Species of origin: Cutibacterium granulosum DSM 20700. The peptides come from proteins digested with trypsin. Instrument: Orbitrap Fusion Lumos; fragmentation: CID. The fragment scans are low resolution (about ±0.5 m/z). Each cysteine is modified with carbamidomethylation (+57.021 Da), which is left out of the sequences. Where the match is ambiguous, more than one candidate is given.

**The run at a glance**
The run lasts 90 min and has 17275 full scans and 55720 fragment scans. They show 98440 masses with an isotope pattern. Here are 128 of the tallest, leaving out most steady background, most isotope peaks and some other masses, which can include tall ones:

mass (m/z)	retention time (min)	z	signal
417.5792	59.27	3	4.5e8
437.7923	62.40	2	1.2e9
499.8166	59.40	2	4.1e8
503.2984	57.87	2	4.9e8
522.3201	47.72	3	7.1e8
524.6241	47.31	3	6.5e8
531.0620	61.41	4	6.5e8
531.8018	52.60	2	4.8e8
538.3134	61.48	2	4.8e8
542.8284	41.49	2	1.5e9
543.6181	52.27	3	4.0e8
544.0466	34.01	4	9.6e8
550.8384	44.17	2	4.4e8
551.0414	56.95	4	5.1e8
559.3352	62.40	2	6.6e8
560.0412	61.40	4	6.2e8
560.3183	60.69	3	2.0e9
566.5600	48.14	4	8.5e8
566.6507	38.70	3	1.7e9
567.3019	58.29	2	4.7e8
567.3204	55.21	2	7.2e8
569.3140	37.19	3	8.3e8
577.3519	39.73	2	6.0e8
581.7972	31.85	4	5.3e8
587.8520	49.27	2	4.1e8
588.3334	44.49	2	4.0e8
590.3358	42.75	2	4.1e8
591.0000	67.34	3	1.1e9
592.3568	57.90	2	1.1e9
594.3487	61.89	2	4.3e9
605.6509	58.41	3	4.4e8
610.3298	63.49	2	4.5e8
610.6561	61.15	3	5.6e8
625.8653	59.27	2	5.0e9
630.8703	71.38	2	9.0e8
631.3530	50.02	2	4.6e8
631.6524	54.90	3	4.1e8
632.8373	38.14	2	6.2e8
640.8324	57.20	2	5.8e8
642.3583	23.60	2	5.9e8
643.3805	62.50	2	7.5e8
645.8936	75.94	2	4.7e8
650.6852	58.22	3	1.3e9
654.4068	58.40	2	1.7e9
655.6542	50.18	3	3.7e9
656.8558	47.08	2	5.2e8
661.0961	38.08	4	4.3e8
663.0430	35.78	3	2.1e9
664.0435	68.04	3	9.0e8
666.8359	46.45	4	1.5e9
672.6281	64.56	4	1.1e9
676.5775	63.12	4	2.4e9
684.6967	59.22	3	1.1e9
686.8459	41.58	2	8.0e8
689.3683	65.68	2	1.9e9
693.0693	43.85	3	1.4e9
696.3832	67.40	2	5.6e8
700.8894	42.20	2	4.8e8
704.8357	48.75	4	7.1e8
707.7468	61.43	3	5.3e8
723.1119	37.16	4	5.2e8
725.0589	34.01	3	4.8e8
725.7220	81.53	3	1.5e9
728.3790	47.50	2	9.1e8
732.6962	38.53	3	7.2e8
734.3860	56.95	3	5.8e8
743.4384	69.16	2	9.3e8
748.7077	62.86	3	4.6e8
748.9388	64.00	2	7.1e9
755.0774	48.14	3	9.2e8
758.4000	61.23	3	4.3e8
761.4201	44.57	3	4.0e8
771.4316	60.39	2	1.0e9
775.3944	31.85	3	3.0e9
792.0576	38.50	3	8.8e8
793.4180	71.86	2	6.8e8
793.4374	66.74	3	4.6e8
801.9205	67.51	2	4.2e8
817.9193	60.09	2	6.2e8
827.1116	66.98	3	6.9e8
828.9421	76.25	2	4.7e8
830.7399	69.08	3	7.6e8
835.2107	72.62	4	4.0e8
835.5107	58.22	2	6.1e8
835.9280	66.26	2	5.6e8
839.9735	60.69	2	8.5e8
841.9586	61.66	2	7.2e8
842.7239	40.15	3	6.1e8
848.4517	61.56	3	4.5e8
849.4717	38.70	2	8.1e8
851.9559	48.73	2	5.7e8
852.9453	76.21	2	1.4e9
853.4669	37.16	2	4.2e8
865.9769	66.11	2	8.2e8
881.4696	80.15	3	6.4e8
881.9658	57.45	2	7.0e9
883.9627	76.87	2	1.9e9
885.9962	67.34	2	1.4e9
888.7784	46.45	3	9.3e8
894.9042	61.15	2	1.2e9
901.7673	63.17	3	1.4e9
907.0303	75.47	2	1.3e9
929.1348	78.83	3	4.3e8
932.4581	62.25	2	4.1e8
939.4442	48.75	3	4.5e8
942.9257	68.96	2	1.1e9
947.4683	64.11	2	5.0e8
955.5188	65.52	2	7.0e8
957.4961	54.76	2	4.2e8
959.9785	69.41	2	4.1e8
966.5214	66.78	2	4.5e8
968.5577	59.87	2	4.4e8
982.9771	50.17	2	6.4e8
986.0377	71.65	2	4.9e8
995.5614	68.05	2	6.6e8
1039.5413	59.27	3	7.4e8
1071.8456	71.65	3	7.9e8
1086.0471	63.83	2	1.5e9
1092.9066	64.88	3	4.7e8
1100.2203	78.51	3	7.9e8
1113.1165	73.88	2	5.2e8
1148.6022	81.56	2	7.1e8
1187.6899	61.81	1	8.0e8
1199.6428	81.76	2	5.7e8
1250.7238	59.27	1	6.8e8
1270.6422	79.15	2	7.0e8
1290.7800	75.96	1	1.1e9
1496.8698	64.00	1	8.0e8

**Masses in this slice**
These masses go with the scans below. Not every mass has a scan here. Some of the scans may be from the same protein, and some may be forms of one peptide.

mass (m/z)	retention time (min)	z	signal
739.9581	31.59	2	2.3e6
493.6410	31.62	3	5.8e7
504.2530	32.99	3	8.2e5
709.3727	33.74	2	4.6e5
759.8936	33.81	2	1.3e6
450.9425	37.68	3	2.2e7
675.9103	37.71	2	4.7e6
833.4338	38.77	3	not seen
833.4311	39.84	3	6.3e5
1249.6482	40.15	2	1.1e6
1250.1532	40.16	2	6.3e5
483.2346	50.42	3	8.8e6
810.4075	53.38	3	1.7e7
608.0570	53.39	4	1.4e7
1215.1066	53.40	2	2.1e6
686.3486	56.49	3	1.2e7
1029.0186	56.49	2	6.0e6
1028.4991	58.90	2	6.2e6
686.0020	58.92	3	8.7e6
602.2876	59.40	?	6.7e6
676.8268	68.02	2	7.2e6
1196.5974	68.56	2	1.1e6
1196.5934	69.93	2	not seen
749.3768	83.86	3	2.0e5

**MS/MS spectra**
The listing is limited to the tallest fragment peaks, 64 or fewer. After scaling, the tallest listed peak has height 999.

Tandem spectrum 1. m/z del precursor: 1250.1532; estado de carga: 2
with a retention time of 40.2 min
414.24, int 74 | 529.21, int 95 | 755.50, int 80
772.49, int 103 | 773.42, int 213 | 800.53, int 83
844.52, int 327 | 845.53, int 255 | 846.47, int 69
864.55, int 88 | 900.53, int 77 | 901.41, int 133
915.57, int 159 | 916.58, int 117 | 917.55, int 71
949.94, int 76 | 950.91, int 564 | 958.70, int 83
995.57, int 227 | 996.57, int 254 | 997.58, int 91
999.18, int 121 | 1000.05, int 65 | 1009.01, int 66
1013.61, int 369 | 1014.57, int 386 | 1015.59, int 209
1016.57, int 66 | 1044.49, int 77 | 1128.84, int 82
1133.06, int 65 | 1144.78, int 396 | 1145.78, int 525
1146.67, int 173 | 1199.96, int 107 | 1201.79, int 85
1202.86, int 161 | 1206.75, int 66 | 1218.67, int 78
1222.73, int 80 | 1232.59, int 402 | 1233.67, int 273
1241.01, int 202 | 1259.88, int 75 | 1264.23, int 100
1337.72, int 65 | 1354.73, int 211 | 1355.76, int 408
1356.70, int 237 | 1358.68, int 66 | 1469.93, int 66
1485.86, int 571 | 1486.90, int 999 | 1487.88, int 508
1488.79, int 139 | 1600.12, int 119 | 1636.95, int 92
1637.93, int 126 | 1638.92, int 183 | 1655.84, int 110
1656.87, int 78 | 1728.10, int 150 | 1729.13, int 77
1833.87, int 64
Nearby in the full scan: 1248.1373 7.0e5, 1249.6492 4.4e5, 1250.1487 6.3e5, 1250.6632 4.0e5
Proposed peptide: LLEEN(deam)GDKIPEDTKAPVTESIAK isolated at M+1 (confidence 65%)
Fragment annotation:
844.52 y8
915.57 y9 +A
1144.78 y11 +TK
1259.88 y12 +D
1485.86 y14 +PE
949.94 y18 2+
772.49 b7
900.53 b8 +K
1013.61 b9 +I
1354.73 b12 +PED
755.50 b7-NH3
995.57 b9-H2O
996.57 b9-NH3
1222.73 b11-NH3
1337.72 b12-NH3
1636.95 b15-H2O
1637.93 b15-NH3
1833.87 b17-NH3
1241.01 precursor-H2O 2+
916.58 y9 M+1
997.58 b9-NH3 M+1

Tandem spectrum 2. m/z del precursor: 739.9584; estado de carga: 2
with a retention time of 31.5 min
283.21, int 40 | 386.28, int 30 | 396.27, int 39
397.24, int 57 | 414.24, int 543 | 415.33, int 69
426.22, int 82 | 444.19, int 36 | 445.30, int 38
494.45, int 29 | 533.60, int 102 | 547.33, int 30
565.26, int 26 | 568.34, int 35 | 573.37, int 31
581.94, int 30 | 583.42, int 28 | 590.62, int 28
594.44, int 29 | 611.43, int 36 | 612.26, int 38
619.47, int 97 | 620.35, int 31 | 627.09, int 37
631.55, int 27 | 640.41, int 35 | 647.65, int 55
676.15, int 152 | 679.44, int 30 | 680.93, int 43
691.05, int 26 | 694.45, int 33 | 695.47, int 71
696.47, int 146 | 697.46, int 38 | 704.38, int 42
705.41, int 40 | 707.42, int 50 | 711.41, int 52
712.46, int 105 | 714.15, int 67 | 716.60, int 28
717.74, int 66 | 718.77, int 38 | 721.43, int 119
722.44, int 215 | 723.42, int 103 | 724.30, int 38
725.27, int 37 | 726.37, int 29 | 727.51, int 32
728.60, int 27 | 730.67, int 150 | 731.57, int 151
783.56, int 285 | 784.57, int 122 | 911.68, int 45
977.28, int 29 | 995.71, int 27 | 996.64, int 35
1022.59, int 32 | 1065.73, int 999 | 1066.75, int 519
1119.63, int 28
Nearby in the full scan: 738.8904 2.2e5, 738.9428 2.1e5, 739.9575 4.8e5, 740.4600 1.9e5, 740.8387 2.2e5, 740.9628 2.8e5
Proposed peptide: KLGDPGKPLLVSVR (confidence 99%)
Fragment annotation:
573.37 y5
783.56 y7 +PL
911.68 y8 +K
1065.73 y10 +PG
533.60 y10 2+
619.47 y12 2+ +GD
676.15 y13 2+ +L
414.24 b4
568.34 b6 +PG
696.47 b7 +K
396.27 b4-H2O
397.24 b4-NH3
494.45 b5-NH3
679.44 b7-NH3
386.28 a4
415.33 b4 M+1
697.46 b7 M+1
784.57 y7 M+1
1066.75 y10 M+1

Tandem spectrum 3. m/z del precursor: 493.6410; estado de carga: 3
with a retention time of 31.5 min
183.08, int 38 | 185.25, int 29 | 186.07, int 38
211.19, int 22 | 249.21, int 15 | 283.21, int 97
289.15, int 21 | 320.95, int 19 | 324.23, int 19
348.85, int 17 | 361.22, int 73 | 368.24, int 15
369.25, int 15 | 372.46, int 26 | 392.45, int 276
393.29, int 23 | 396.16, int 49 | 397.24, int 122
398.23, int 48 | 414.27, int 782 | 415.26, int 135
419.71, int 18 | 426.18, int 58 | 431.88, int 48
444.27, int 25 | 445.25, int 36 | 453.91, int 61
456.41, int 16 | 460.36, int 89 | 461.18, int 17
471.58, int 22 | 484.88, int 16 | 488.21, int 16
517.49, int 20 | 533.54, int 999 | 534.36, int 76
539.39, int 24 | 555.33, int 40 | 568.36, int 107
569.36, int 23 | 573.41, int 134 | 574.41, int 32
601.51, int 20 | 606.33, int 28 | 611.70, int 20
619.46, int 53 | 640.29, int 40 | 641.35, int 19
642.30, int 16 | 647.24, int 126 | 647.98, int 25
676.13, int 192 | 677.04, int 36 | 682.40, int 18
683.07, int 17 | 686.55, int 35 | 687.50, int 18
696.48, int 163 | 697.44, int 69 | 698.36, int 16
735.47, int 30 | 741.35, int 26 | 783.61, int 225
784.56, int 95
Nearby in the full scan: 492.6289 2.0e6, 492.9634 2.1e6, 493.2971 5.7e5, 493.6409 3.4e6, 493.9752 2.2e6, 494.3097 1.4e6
Same neutral mass as scan 2, at another charge and at about the same time. The peaks in common include that scan's b4, b6, b7, y5, y7, y10 2+, y12 2+ and y13 2+.
Proposed peptide: KLGDPGKPLLVSVR (confidence 99%)
Fragment annotation:
361.22 y3 +SVR
460.36 y4 +V
573.41 y5 +L
686.55 y6 +L
783.61 y7 +P
392.45 y7 2+
533.54 y10 2+ +PGK
619.46 y12 2+ +GD
676.13 y13 2+ +L
414.27 b4
568.36 b6 +PG
696.48 b7 +K
453.91 b9 2+ +PL
397.24 b8 2+ or b4-NH3
415.26 b4 M+1
461.18 y4 M+1
569.36 b6 M+1
574.41 y5 M+1
687.50 y6 M+1
697.44 b7 M+1
784.56 y7 M+1

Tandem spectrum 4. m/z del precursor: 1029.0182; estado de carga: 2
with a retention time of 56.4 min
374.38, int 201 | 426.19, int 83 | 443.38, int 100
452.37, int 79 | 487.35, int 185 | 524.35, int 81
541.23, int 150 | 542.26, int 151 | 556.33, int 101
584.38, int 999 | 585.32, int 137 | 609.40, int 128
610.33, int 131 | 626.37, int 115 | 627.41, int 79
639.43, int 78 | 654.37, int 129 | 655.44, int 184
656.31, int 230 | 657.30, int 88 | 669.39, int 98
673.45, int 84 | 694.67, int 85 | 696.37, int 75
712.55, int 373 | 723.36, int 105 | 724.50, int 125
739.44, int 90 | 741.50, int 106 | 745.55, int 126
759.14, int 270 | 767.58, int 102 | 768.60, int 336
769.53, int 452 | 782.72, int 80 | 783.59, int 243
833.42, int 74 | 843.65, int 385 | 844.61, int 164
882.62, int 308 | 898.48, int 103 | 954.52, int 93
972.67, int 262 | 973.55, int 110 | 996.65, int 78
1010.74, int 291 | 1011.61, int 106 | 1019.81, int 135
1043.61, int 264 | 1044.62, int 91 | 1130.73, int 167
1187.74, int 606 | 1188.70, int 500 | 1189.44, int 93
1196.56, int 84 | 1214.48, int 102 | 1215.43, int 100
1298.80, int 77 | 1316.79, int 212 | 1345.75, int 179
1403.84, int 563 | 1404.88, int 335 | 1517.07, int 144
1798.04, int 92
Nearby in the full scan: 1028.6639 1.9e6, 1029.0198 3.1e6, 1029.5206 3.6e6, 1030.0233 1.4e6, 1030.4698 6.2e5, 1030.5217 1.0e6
Proposed peptide: YVYDLSEGSAEMKPLLGGK (confidence 99%)
Fragment annotation:
374.38 y4
487.35 y5 +L
584.38 y6 +P
712.55 y7 +K
843.65 y8 +M
972.67 y9 +E
1043.61 y10 +A
1130.73 y11 +S
1187.74 y12 +G
1316.79 y13 +E
1403.84 y14 +S
759.14 y15 2+ +L
426.19 b3 +YVY
541.23 b4 +D
654.37 b5 +L
741.50 b6 +S
1214.48 b11
1345.75 b12 +M
1298.80 y13-H2O
723.36 b6-H2O
996.65 b9-H2O
1196.56 b11-H2O
833.42 b15-H2O 2+
626.37 a5
585.32 y6 M+1
844.61 y8 M+1
973.55 y9 M+1
1044.62 y10 M+1
1188.70 y12 M+1
1404.88 y14 M+1

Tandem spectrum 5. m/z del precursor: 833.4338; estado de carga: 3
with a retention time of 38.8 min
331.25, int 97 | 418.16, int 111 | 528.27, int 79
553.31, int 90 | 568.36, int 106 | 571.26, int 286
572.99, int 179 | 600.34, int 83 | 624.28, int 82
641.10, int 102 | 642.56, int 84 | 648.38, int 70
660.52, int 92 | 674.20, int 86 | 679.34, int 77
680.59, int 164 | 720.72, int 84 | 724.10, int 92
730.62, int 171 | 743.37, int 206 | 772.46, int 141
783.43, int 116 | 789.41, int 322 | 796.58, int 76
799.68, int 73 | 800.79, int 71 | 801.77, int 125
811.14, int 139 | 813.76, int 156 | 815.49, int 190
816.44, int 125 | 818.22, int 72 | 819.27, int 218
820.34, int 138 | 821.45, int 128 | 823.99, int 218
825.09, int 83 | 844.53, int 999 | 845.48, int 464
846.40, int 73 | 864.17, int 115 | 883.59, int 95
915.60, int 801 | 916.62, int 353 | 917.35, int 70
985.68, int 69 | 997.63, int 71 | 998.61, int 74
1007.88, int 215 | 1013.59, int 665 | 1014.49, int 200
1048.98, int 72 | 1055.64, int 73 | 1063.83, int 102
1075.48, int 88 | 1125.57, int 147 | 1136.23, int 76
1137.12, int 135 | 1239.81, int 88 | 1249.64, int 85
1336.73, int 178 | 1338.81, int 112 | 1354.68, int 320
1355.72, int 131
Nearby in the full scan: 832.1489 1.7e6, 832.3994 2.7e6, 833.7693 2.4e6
Proposed peptide: LLEEN(deam)GDKIPEDTKAPVTESIAK (confidence 95%)
Fragment annotation:
331.25 y3 +IAK
648.38 y6 +TES
844.53 y8 +PV
915.60 y9 +A
572.99 y11 2+ +TK
743.37 y14 2+ +PED
864.17 y16 2+ +KI
1007.88 y19 2+ +N(deam)GD
600.34 b5
772.46 b7 +GD
1013.59 b9 +KI
1239.81 b11 +PE
1354.68 b12 +D
998.61 y19-H2O 2+
1336.73 b12-H2O
783.43 b14-H2O 2+
985.68 a9
845.48 y8 M+1
916.62 y9 M+1
1014.49 b9 M+1
1355.72 b12 M+1

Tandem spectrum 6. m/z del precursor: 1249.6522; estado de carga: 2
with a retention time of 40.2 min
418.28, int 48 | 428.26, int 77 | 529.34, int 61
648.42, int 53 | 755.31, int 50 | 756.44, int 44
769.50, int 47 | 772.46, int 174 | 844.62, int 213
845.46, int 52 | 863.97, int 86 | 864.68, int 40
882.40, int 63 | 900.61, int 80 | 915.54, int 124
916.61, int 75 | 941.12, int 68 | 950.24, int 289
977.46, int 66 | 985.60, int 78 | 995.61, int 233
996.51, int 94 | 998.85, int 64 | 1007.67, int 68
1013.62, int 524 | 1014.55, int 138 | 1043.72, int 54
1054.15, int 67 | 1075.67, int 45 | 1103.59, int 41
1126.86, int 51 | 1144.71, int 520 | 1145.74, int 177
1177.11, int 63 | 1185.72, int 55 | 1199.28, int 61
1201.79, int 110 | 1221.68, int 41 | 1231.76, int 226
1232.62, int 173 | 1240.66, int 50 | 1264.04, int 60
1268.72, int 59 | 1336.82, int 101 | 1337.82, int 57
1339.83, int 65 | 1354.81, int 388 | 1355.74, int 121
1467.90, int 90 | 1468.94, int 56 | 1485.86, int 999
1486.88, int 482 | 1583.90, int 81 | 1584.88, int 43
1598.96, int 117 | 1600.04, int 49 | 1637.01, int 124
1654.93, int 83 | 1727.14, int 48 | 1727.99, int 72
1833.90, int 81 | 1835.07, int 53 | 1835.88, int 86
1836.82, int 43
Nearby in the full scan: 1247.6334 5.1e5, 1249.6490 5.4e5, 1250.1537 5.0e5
Same neutral mass as scan 5, at another charge. The peaks in common include scan 5's b7, b9, b12, y6, y8, y9, y16 2+ and y19 2+.
Proposed peptide: LLEEN(deam)GDKIPEDTKAPVTESIAK (confidence 95%)
Fragment annotation:
418.28 y4
648.42 y6 +TE
844.62 y8 +PV
915.54 y9 +A
1043.72 y10 +K
1144.71 y11 +T
1485.86 y14 +PED
1598.96 y15 +I
1727.14 y16 +K
863.97 y16 2+
950.24 y18 2+ +GD
1007.67 y19 2+ +N(deam)
772.46 b7
900.61 b8 +K
1013.62 b9 +I
1354.81 b12 +PED
1583.90 b14 +TK
1654.93 b15 +A
529.34 y5-H2O
1126.86 y11-H2O
1467.90 y14-H2O
941.12 y18-H2O 2+
755.31 b7-NH3
882.40 b8-H2O
995.61 b9-H2O
1221.68 b11-H2O
1336.82 b12-H2O
1637.01 b15-H2O
985.60 a9
1240.66 precursor-H2O 2+
845.46 y8 M+1
916.61 y9 M+1
1014.55 b9 M+1
1145.74 y11 M+1
1355.74 b12 M+1
1486.88 y14 M+1
1584.88 b14 M+1
1600.04 y15 M+1

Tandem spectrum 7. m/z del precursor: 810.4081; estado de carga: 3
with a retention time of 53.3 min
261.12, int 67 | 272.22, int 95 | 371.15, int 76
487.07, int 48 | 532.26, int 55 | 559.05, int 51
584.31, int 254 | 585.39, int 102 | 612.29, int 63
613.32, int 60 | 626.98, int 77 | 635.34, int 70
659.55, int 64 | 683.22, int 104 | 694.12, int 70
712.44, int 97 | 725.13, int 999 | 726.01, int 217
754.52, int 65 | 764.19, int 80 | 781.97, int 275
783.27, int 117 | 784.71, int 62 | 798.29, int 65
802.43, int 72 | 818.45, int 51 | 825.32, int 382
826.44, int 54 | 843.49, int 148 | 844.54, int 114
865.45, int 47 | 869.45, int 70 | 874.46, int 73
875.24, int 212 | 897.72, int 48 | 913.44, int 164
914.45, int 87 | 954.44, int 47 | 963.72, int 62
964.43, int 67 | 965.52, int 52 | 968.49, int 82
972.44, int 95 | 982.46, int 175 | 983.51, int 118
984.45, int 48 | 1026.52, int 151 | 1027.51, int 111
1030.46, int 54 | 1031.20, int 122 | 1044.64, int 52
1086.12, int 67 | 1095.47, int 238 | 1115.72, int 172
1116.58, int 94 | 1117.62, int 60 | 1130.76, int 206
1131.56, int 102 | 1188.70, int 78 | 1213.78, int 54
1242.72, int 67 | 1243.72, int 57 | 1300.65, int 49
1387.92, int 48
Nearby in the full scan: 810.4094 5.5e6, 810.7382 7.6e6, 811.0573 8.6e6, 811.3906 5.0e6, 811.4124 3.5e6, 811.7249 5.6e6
Compared with scan 4, the neutral mass is about 372.18 Da heavier. The peaks in common include that scan's y6, y7, y8, y9 and y11. Moved by the same mass: scan 4's b3 to 798.29 (b6 here), b4 to 913.44 (b7 here).
Proposed peptide: TDRYVYDLSEGSAEMKPLLGGK (confidence 99%)
Fragment annotation:
261.12 y3 +GGK
584.31 y6 +PLL
712.44 y7 +K
843.49 y8 +M
972.44 y9 +E
1130.76 y11 +SA
635.34 b5
798.29 b6 +Y
913.44 b7 +D
1242.72 b10 +LSE
825.32 y8-H2O
954.44 y9-H2O
1095.47 b9-H2O
1026.52 b8 or y10-NH3
585.39 y6 M+1
914.45 b7 M+1
1243.72 b10 M+1

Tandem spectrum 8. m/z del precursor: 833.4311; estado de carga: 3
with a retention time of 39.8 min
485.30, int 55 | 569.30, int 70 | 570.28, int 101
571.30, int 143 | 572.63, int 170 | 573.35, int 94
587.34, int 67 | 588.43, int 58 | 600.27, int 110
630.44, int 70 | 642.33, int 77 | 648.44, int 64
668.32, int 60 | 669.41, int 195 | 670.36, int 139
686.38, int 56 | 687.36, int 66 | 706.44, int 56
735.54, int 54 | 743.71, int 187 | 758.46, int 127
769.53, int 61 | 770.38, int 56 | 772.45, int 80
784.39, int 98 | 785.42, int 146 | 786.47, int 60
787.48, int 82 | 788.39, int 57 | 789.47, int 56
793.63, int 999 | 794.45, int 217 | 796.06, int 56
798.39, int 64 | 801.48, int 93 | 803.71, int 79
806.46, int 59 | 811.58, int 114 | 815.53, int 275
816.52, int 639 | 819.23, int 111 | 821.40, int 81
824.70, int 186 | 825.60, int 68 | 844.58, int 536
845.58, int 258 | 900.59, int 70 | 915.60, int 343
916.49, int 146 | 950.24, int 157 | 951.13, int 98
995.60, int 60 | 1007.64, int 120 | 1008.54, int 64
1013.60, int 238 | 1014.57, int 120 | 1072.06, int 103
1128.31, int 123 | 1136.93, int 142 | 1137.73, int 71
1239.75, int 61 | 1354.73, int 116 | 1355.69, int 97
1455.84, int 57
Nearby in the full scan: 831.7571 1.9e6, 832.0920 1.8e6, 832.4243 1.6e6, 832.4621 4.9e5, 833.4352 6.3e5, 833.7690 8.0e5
The same precursor as scan 5. Recurring here: that scan's b9, b11, b12, y6, y8, y9, y14 2+ and y19 2+.
Proposed peptide: LLEEN(deam)GDKIPEDTKAPVTESIAK (confidence 98%)
Fragment annotation:
648.44 y6
844.58 y8 +PV
915.60 y9 +A
743.71 y14 2+
950.24 y18 2+
1007.64 y19 2+ +N(deam)
1072.06 y20 2+ +E
1136.93 y21 2+ +E
758.46 y21 3+
796.06 y22 3+ +L
485.30 b4
600.27 b5 +N(deam)
772.45 b7 +GD
900.59 b8 +K
1013.60 b9 +I
1239.75 b11 +PE
1354.73 b12 +D
1455.84 b13 +T
995.60 b9-H2O
819.23 b15-H2O 2+
845.58 y8 M+1
916.49 y9 M+1
1014.57 b9 M+1
1355.69 b12 M+1

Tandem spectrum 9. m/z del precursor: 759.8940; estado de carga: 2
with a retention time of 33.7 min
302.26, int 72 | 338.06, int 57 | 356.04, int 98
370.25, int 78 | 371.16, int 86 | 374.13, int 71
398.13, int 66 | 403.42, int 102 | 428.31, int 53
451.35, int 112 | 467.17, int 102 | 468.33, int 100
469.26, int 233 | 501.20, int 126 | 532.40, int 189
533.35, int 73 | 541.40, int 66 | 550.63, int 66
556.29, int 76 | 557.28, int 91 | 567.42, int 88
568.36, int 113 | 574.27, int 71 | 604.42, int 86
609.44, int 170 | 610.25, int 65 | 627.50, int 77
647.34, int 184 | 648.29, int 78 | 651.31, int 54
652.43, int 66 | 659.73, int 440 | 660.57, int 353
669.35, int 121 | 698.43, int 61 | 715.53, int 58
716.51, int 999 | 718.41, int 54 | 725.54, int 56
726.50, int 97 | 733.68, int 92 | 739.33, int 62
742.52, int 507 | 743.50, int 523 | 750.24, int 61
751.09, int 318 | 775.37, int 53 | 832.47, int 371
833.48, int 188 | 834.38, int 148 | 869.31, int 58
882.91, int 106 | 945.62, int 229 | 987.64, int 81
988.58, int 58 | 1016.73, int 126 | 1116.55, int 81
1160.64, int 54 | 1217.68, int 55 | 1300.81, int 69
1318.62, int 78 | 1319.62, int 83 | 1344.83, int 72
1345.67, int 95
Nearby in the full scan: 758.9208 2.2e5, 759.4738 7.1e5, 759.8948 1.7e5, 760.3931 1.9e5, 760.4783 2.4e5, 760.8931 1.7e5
Proposed peptide: TVTGGSALGKDEIDR (confidence 99%)
Fragment annotation:
403.42 y3 +IDR
532.40 y4 +E
647.34 y5 +D
775.37 y6 +K
832.47 y7 +G
945.62 y8 +L
1016.73 y9 +A
1160.64 y11 +GS
1217.68 y12 +G
609.44 y12 2+
1318.62 y13 +T
659.73 y13 2+
302.26 b3 +TVT
574.27 b7
987.64 b11
1116.55 b12 +E
1344.83 b14 +ID
1300.81 y13-H2O
398.13 b5-H2O
556.29 b7-H2O
669.35 b8-H2O
726.50 b9-H2O
751.09 precursor-H2O 2+
533.35 y4 M+1
648.29 y5 M+1
833.48 y7 M+1
988.58 b11 M+1

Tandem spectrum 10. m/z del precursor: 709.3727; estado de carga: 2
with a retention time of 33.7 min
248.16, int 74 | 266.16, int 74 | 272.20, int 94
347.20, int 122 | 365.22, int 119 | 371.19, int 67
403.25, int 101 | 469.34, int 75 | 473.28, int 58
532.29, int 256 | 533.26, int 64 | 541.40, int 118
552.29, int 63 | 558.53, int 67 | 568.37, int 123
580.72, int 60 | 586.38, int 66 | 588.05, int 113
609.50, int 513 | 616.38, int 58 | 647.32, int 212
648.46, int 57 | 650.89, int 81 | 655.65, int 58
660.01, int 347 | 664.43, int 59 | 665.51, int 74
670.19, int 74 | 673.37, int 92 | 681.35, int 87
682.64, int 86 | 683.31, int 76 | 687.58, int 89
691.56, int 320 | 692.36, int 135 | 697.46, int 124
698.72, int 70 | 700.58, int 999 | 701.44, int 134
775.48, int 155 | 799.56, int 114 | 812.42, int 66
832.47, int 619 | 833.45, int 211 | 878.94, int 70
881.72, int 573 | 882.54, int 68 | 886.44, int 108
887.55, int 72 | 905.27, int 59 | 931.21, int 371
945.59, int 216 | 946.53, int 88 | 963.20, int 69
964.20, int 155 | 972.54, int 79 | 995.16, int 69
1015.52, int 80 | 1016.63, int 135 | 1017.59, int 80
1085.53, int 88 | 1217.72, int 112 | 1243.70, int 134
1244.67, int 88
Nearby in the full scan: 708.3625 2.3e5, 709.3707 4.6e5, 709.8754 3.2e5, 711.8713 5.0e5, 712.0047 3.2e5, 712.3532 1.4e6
Relative to scan 9, this peptide measures about 101.04 Da lighter. Shared peaks include that scan's y5, y6, y7, y8, y9, y12, y12 2+ and y13 2+. Shifted by that mass: that scan's b7 to 473.28 (b6 here), b11 to 886.44 (b10 here), b12 to 1015.52 (b11 here), b14 to 1243.70 (b13 here).
Proposed peptide: VTGGSALGKDEIDR (confidence 99%)
Fragment annotation:
403.25 y3 +IDR
532.29 y4 +E
647.32 y5 +D
775.48 y6 +K
832.47 y7 +G
945.59 y8 +L
1016.63 y9 +A
552.29 y10 2+ +S
1217.72 y12 +GG
609.50 y12 2+
660.01 y13 2+ +T
473.28 b6
586.38 b7 +L
886.44 b10 +GKD
1015.52 b11 +E
1243.70 b13 +ID
272.20 y2-H2O
650.89 y13-H2O 2+
568.37 b7-H2O
700.58 precursor-H2O 2+
533.26 y4 M+1
648.46 y5 M+1
833.45 y7 M+1
887.55 b10 M+1
946.53 y8 M+1
1017.59 y9 M+1
1244.67 b13 M+1

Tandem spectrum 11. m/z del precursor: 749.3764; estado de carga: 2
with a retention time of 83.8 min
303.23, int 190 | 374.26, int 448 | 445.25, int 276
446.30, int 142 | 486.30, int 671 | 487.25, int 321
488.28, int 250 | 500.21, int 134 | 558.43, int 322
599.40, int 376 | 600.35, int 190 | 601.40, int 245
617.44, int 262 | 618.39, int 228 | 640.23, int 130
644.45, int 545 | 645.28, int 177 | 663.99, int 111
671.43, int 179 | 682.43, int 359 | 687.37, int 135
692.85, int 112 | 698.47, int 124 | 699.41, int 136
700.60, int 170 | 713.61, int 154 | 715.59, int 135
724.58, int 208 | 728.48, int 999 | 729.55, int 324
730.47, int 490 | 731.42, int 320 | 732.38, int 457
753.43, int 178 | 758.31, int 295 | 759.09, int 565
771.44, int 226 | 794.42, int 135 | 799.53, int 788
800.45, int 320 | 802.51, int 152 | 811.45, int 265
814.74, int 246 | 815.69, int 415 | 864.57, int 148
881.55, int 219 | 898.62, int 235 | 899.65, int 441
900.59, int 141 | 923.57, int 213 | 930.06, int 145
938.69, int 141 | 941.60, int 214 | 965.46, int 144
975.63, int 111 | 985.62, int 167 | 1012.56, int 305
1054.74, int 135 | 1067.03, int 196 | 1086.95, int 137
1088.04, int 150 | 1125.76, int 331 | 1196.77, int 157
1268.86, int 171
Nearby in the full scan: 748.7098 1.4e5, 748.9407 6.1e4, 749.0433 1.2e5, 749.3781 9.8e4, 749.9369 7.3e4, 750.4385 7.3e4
Proposed peptide: no reliable match

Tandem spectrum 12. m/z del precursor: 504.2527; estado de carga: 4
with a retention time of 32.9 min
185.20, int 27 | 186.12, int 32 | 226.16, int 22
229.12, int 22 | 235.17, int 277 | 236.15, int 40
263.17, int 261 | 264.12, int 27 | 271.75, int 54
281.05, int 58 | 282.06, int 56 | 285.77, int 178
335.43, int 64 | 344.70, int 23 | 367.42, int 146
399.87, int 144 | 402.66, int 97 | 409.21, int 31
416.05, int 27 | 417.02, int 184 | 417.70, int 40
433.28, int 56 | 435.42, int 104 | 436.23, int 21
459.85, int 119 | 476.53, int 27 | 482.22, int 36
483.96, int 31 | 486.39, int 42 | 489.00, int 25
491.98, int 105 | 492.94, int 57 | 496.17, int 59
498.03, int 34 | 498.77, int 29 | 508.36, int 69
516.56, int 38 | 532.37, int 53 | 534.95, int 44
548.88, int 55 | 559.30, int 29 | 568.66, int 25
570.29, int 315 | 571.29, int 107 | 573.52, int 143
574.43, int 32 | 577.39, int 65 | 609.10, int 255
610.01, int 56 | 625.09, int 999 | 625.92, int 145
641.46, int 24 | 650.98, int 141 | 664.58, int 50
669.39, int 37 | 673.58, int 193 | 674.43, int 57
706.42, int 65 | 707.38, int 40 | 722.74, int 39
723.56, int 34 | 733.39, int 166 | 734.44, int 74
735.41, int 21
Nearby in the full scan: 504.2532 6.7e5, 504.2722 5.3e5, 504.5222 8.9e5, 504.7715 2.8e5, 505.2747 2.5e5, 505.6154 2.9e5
Proposed peptide: unknown

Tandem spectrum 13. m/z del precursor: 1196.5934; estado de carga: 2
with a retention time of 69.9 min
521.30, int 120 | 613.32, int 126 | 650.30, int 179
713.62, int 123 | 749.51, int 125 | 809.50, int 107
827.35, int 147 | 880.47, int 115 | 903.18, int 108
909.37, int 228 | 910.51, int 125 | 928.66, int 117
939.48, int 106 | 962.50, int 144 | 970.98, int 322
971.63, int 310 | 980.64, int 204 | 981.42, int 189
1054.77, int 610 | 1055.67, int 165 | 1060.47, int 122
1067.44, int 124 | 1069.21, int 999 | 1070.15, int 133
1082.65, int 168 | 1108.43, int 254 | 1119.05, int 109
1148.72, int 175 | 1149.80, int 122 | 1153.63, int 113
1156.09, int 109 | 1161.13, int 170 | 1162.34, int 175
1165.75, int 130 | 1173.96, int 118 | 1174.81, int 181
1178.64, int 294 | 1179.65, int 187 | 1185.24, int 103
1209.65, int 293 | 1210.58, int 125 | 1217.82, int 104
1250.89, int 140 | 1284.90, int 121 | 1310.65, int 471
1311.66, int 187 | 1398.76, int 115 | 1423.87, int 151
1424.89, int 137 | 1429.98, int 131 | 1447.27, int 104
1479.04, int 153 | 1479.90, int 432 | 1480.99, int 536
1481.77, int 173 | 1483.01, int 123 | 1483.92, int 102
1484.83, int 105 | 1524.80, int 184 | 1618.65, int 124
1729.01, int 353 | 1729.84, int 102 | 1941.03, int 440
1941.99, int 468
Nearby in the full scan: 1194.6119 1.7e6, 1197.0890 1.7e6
Proposed peptide: VGVPVPDGFTITTQACVETMNR (confidence 99%)
Fragment annotation:
521.30 y4
650.30 y5 +E
749.51 y6 +V
909.37 y7 +C
980.64 y8 +A
1108.43 y9 +Q
1209.65 y10 +T
1310.65 y11 +T
1423.87 y12 +I
1524.80 y13 +T
1729.01 y15 +GF
1941.03 y17 +PD
970.98 y17 2+
1069.21 y19 2+ +PV
1082.65 b11
1284.90 b13 +TT
1165.75 b12-H2O
910.51 y7 M+1
1210.58 y10 M+1
1311.66 y11 M+1
1424.89 y12 M+1
1729.84 y15 M+1
1941.99 y17 M+1

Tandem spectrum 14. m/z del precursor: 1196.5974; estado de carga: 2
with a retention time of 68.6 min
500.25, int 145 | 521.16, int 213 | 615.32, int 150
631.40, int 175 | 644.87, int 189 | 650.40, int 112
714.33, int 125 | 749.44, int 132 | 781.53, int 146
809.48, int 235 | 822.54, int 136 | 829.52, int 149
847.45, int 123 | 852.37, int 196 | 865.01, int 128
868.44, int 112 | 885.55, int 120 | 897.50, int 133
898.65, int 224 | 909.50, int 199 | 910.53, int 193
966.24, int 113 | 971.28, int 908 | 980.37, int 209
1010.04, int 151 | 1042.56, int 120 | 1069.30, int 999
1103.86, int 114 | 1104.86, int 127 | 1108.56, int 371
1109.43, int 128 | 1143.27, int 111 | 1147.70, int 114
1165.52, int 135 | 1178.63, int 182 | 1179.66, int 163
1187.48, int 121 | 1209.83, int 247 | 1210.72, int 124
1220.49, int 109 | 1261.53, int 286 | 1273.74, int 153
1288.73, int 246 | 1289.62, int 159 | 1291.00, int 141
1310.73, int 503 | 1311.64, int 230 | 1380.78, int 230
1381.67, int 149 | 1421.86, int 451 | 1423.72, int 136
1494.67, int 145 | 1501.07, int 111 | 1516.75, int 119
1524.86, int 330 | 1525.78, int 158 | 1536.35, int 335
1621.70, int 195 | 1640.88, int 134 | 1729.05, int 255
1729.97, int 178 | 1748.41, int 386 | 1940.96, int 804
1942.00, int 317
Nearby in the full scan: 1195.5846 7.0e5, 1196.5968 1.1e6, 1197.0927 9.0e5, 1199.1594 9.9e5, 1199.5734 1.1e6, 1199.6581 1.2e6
The same precursor as scan 13. Recurring here: that scan's y9, y11, y12, y13, y15, y17, y17 2+ and y19 2+.
Proposed peptide: VGVPVPDGFTITTQACVETMNR (confidence 90%)
Fragment annotation:
650.40 y5
749.44 y6 +V
909.50 y7 +C
1108.56 y9 +QA
1310.73 y11 +TT
1423.72 y12 +I
1524.86 y13 +T
1729.05 y15 +GF
865.01 y15 2+
1940.96 y17 +PD
971.28 y17 2+
1069.30 y19 2+ +PV
868.44 b9
1187.48 precursor-H2O 2+
1109.43 y9 M+1
1311.64 y11 M+1
1525.78 y13 M+1
1729.97 y15 M+1
1942.00 y17 M+1

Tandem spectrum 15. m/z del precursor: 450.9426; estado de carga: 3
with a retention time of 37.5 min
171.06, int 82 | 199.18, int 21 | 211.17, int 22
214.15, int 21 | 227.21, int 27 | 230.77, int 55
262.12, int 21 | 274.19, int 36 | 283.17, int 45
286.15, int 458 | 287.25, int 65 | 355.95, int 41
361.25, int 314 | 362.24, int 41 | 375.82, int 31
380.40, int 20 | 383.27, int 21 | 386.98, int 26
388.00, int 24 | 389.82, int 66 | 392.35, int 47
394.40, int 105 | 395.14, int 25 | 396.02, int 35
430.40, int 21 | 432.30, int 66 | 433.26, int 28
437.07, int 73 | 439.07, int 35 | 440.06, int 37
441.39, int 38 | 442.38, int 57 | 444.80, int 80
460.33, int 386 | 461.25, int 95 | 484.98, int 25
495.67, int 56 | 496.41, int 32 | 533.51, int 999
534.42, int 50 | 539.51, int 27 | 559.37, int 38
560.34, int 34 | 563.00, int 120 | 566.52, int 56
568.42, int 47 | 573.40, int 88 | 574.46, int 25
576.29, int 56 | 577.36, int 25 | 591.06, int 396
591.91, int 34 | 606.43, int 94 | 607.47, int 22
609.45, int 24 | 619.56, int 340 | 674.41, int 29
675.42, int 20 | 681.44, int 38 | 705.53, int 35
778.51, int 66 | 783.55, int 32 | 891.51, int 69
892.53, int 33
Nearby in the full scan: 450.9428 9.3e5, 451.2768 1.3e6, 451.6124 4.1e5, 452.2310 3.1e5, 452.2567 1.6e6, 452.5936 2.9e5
Against scan 3, the neutral mass is about 128.10 Da lighter. The peaks in common include scan 3's y3, y4, y5, y7, y7 2+, y10 2+ and y12 2+. Moved by the same mass, divided by the ion's charge: that scan's b4 to 286.15 (b3 here), b7 to 568.42 (b6 here), b9 2+ to 389.82 (b8 2+ here).
Proposed peptide: LGDPGKPLLVSVR (confidence 99%)
Fragment annotation:
274.19 y2 +VR
361.25 y3 +S
460.33 y4 +V
573.40 y5 +L
783.55 y7 +PL
392.35 y7 2+
484.98 y9 2+ +GK
533.51 y10 2+ +P
591.06 y11 2+ +D
394.40 y11 3+
619.56 y12 2+ +G
171.06 b2 +LG
286.15 b3 +D
568.42 b6 +PGK
778.51 b8 +PL
389.82 b8 2+
891.51 b9 +L
362.24 y3 M+1
461.25 y4 M+1
574.46 y5 M+1
892.53 b9 M+1

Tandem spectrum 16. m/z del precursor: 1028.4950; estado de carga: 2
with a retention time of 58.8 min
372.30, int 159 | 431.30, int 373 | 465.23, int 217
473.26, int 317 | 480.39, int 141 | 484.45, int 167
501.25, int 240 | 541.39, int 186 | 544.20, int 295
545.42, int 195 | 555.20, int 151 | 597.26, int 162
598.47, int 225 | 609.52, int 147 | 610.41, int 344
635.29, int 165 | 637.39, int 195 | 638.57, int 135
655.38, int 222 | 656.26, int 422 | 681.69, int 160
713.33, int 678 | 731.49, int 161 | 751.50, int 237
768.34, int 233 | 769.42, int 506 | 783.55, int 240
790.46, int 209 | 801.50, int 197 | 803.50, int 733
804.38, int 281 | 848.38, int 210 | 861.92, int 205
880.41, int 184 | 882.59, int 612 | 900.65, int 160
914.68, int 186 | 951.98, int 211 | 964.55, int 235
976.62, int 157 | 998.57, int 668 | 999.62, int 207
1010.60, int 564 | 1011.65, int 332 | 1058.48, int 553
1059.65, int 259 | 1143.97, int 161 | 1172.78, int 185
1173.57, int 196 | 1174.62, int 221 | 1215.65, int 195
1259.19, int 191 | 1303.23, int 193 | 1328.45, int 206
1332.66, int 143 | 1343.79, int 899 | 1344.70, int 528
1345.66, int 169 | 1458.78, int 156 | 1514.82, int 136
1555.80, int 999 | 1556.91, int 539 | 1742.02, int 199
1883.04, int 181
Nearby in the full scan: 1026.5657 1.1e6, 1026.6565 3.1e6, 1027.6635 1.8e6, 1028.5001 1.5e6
Proposed peptide: KGEWPDGLDEQAWAGLQR (confidence 99%)
Fragment annotation:
473.26 y4
544.20 y5 +A
801.50 y7 +AW
1058.48 y9 +EQ
1173.57 y10 +D
1343.79 y12 +GL
1458.78 y13 +D
1555.80 y14 +P
1742.02 y15 +W
964.55 y17 2+ +GE
501.25 b4
598.47 b5 +P
713.33 b6 +D
998.57 b9 +GLD
783.55 y7-H2O or b14-H2O 2+
999.62 b9 M+1
1059.65 y9 M+1
1344.70 y12 M+1
1556.91 y14 M+1

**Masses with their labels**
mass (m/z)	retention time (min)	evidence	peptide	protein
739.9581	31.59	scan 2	KLGDPGKPLLVSVR	Pyruvate, phosphate dikinase (A0A9X5LTI5)
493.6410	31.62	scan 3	KLGDPGKPLLVSVR	Pyruvate, phosphate dikinase (A0A9X5LTI5)
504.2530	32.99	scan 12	unknown	-
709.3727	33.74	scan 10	VTGGSALGKDEIDR	dnaK
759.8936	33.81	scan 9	TVTGGSALGKDEIDR	dnaK
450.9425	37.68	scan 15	LGDPGKPLLVSVR	Pyruvate, phosphate dikinase (A0A9X5LTI5)
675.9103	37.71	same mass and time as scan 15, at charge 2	LGDPGKPLLVSVR	Pyruvate, phosphate dikinase (A0A9X5LTI5)
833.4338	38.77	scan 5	LLEEN(deam)GDKIPEDTKAPVTESIAK	dnaK
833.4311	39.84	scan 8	LLEEN(deam)GDKIPEDTKAPVTESIAK	dnaK
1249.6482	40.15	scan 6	LLEEN(deam)GDKIPEDTKAPVTESIAK	dnaK
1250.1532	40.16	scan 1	LLEEN(deam)GDKIPEDTKAPVTESIAK isolated at M+1 (uncertain)	dnaK, if the peptide is right
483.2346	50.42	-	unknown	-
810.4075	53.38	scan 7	TDRYVYDLSEGSAEMKPLLGGK	Pyruvate, phosphate dikinase (A0A9X5LTI5)
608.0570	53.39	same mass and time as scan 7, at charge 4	TDRYVYDLSEGSAEMKPLLGGK	Pyruvate, phosphate dikinase (A0A9X5LTI5)
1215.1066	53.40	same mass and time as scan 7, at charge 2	TDRYVYDLSEGSAEMKPLLGGK	Pyruvate, phosphate dikinase (A0A9X5LTI5)
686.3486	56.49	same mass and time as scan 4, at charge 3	YVYDLSEGSAEMKPLLGGK	Pyruvate, phosphate dikinase (A0A9X5LTI5)
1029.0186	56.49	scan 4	YVYDLSEGSAEMKPLLGGK	Pyruvate, phosphate dikinase (A0A9X5LTI5)
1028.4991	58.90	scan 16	KGEWPDGLDEQAWAGLQR	Pyruvate, phosphate dikinase (A0A9X5LTI5)
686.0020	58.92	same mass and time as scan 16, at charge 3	KGEWPDGLDEQAWAGLQR	Pyruvate, phosphate dikinase (A0A9X5LTI5)
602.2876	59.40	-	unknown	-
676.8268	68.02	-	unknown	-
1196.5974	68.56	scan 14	VGVPVPDGFTITTQACVETMNR	Pyruvate, phosphate dikinase (A0A9X5LTI5)
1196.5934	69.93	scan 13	VGVPVPDGFTITTQACVETMNR	Pyruvate, phosphate dikinase (A0A9X5LTI5)
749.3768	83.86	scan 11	unknown	-

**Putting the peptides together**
- Scans 2, 3, 4, 7, 13, 14, 15 and 16: 6 peptides of Pyruvate, phosphate dikinase (L860_06330, A0A9X5LTI5). These scans cover residues 2-23, 33-72 and 80-93 of its 885 residues.
- Scans 5, 6, 8, 9 and 10: 3 peptides of Chaperone protein DnaK (dnaK, U1FCX6). These scans cover residues 472-486 and 521-543 of its 615 residues. Scan 1 may belong here too.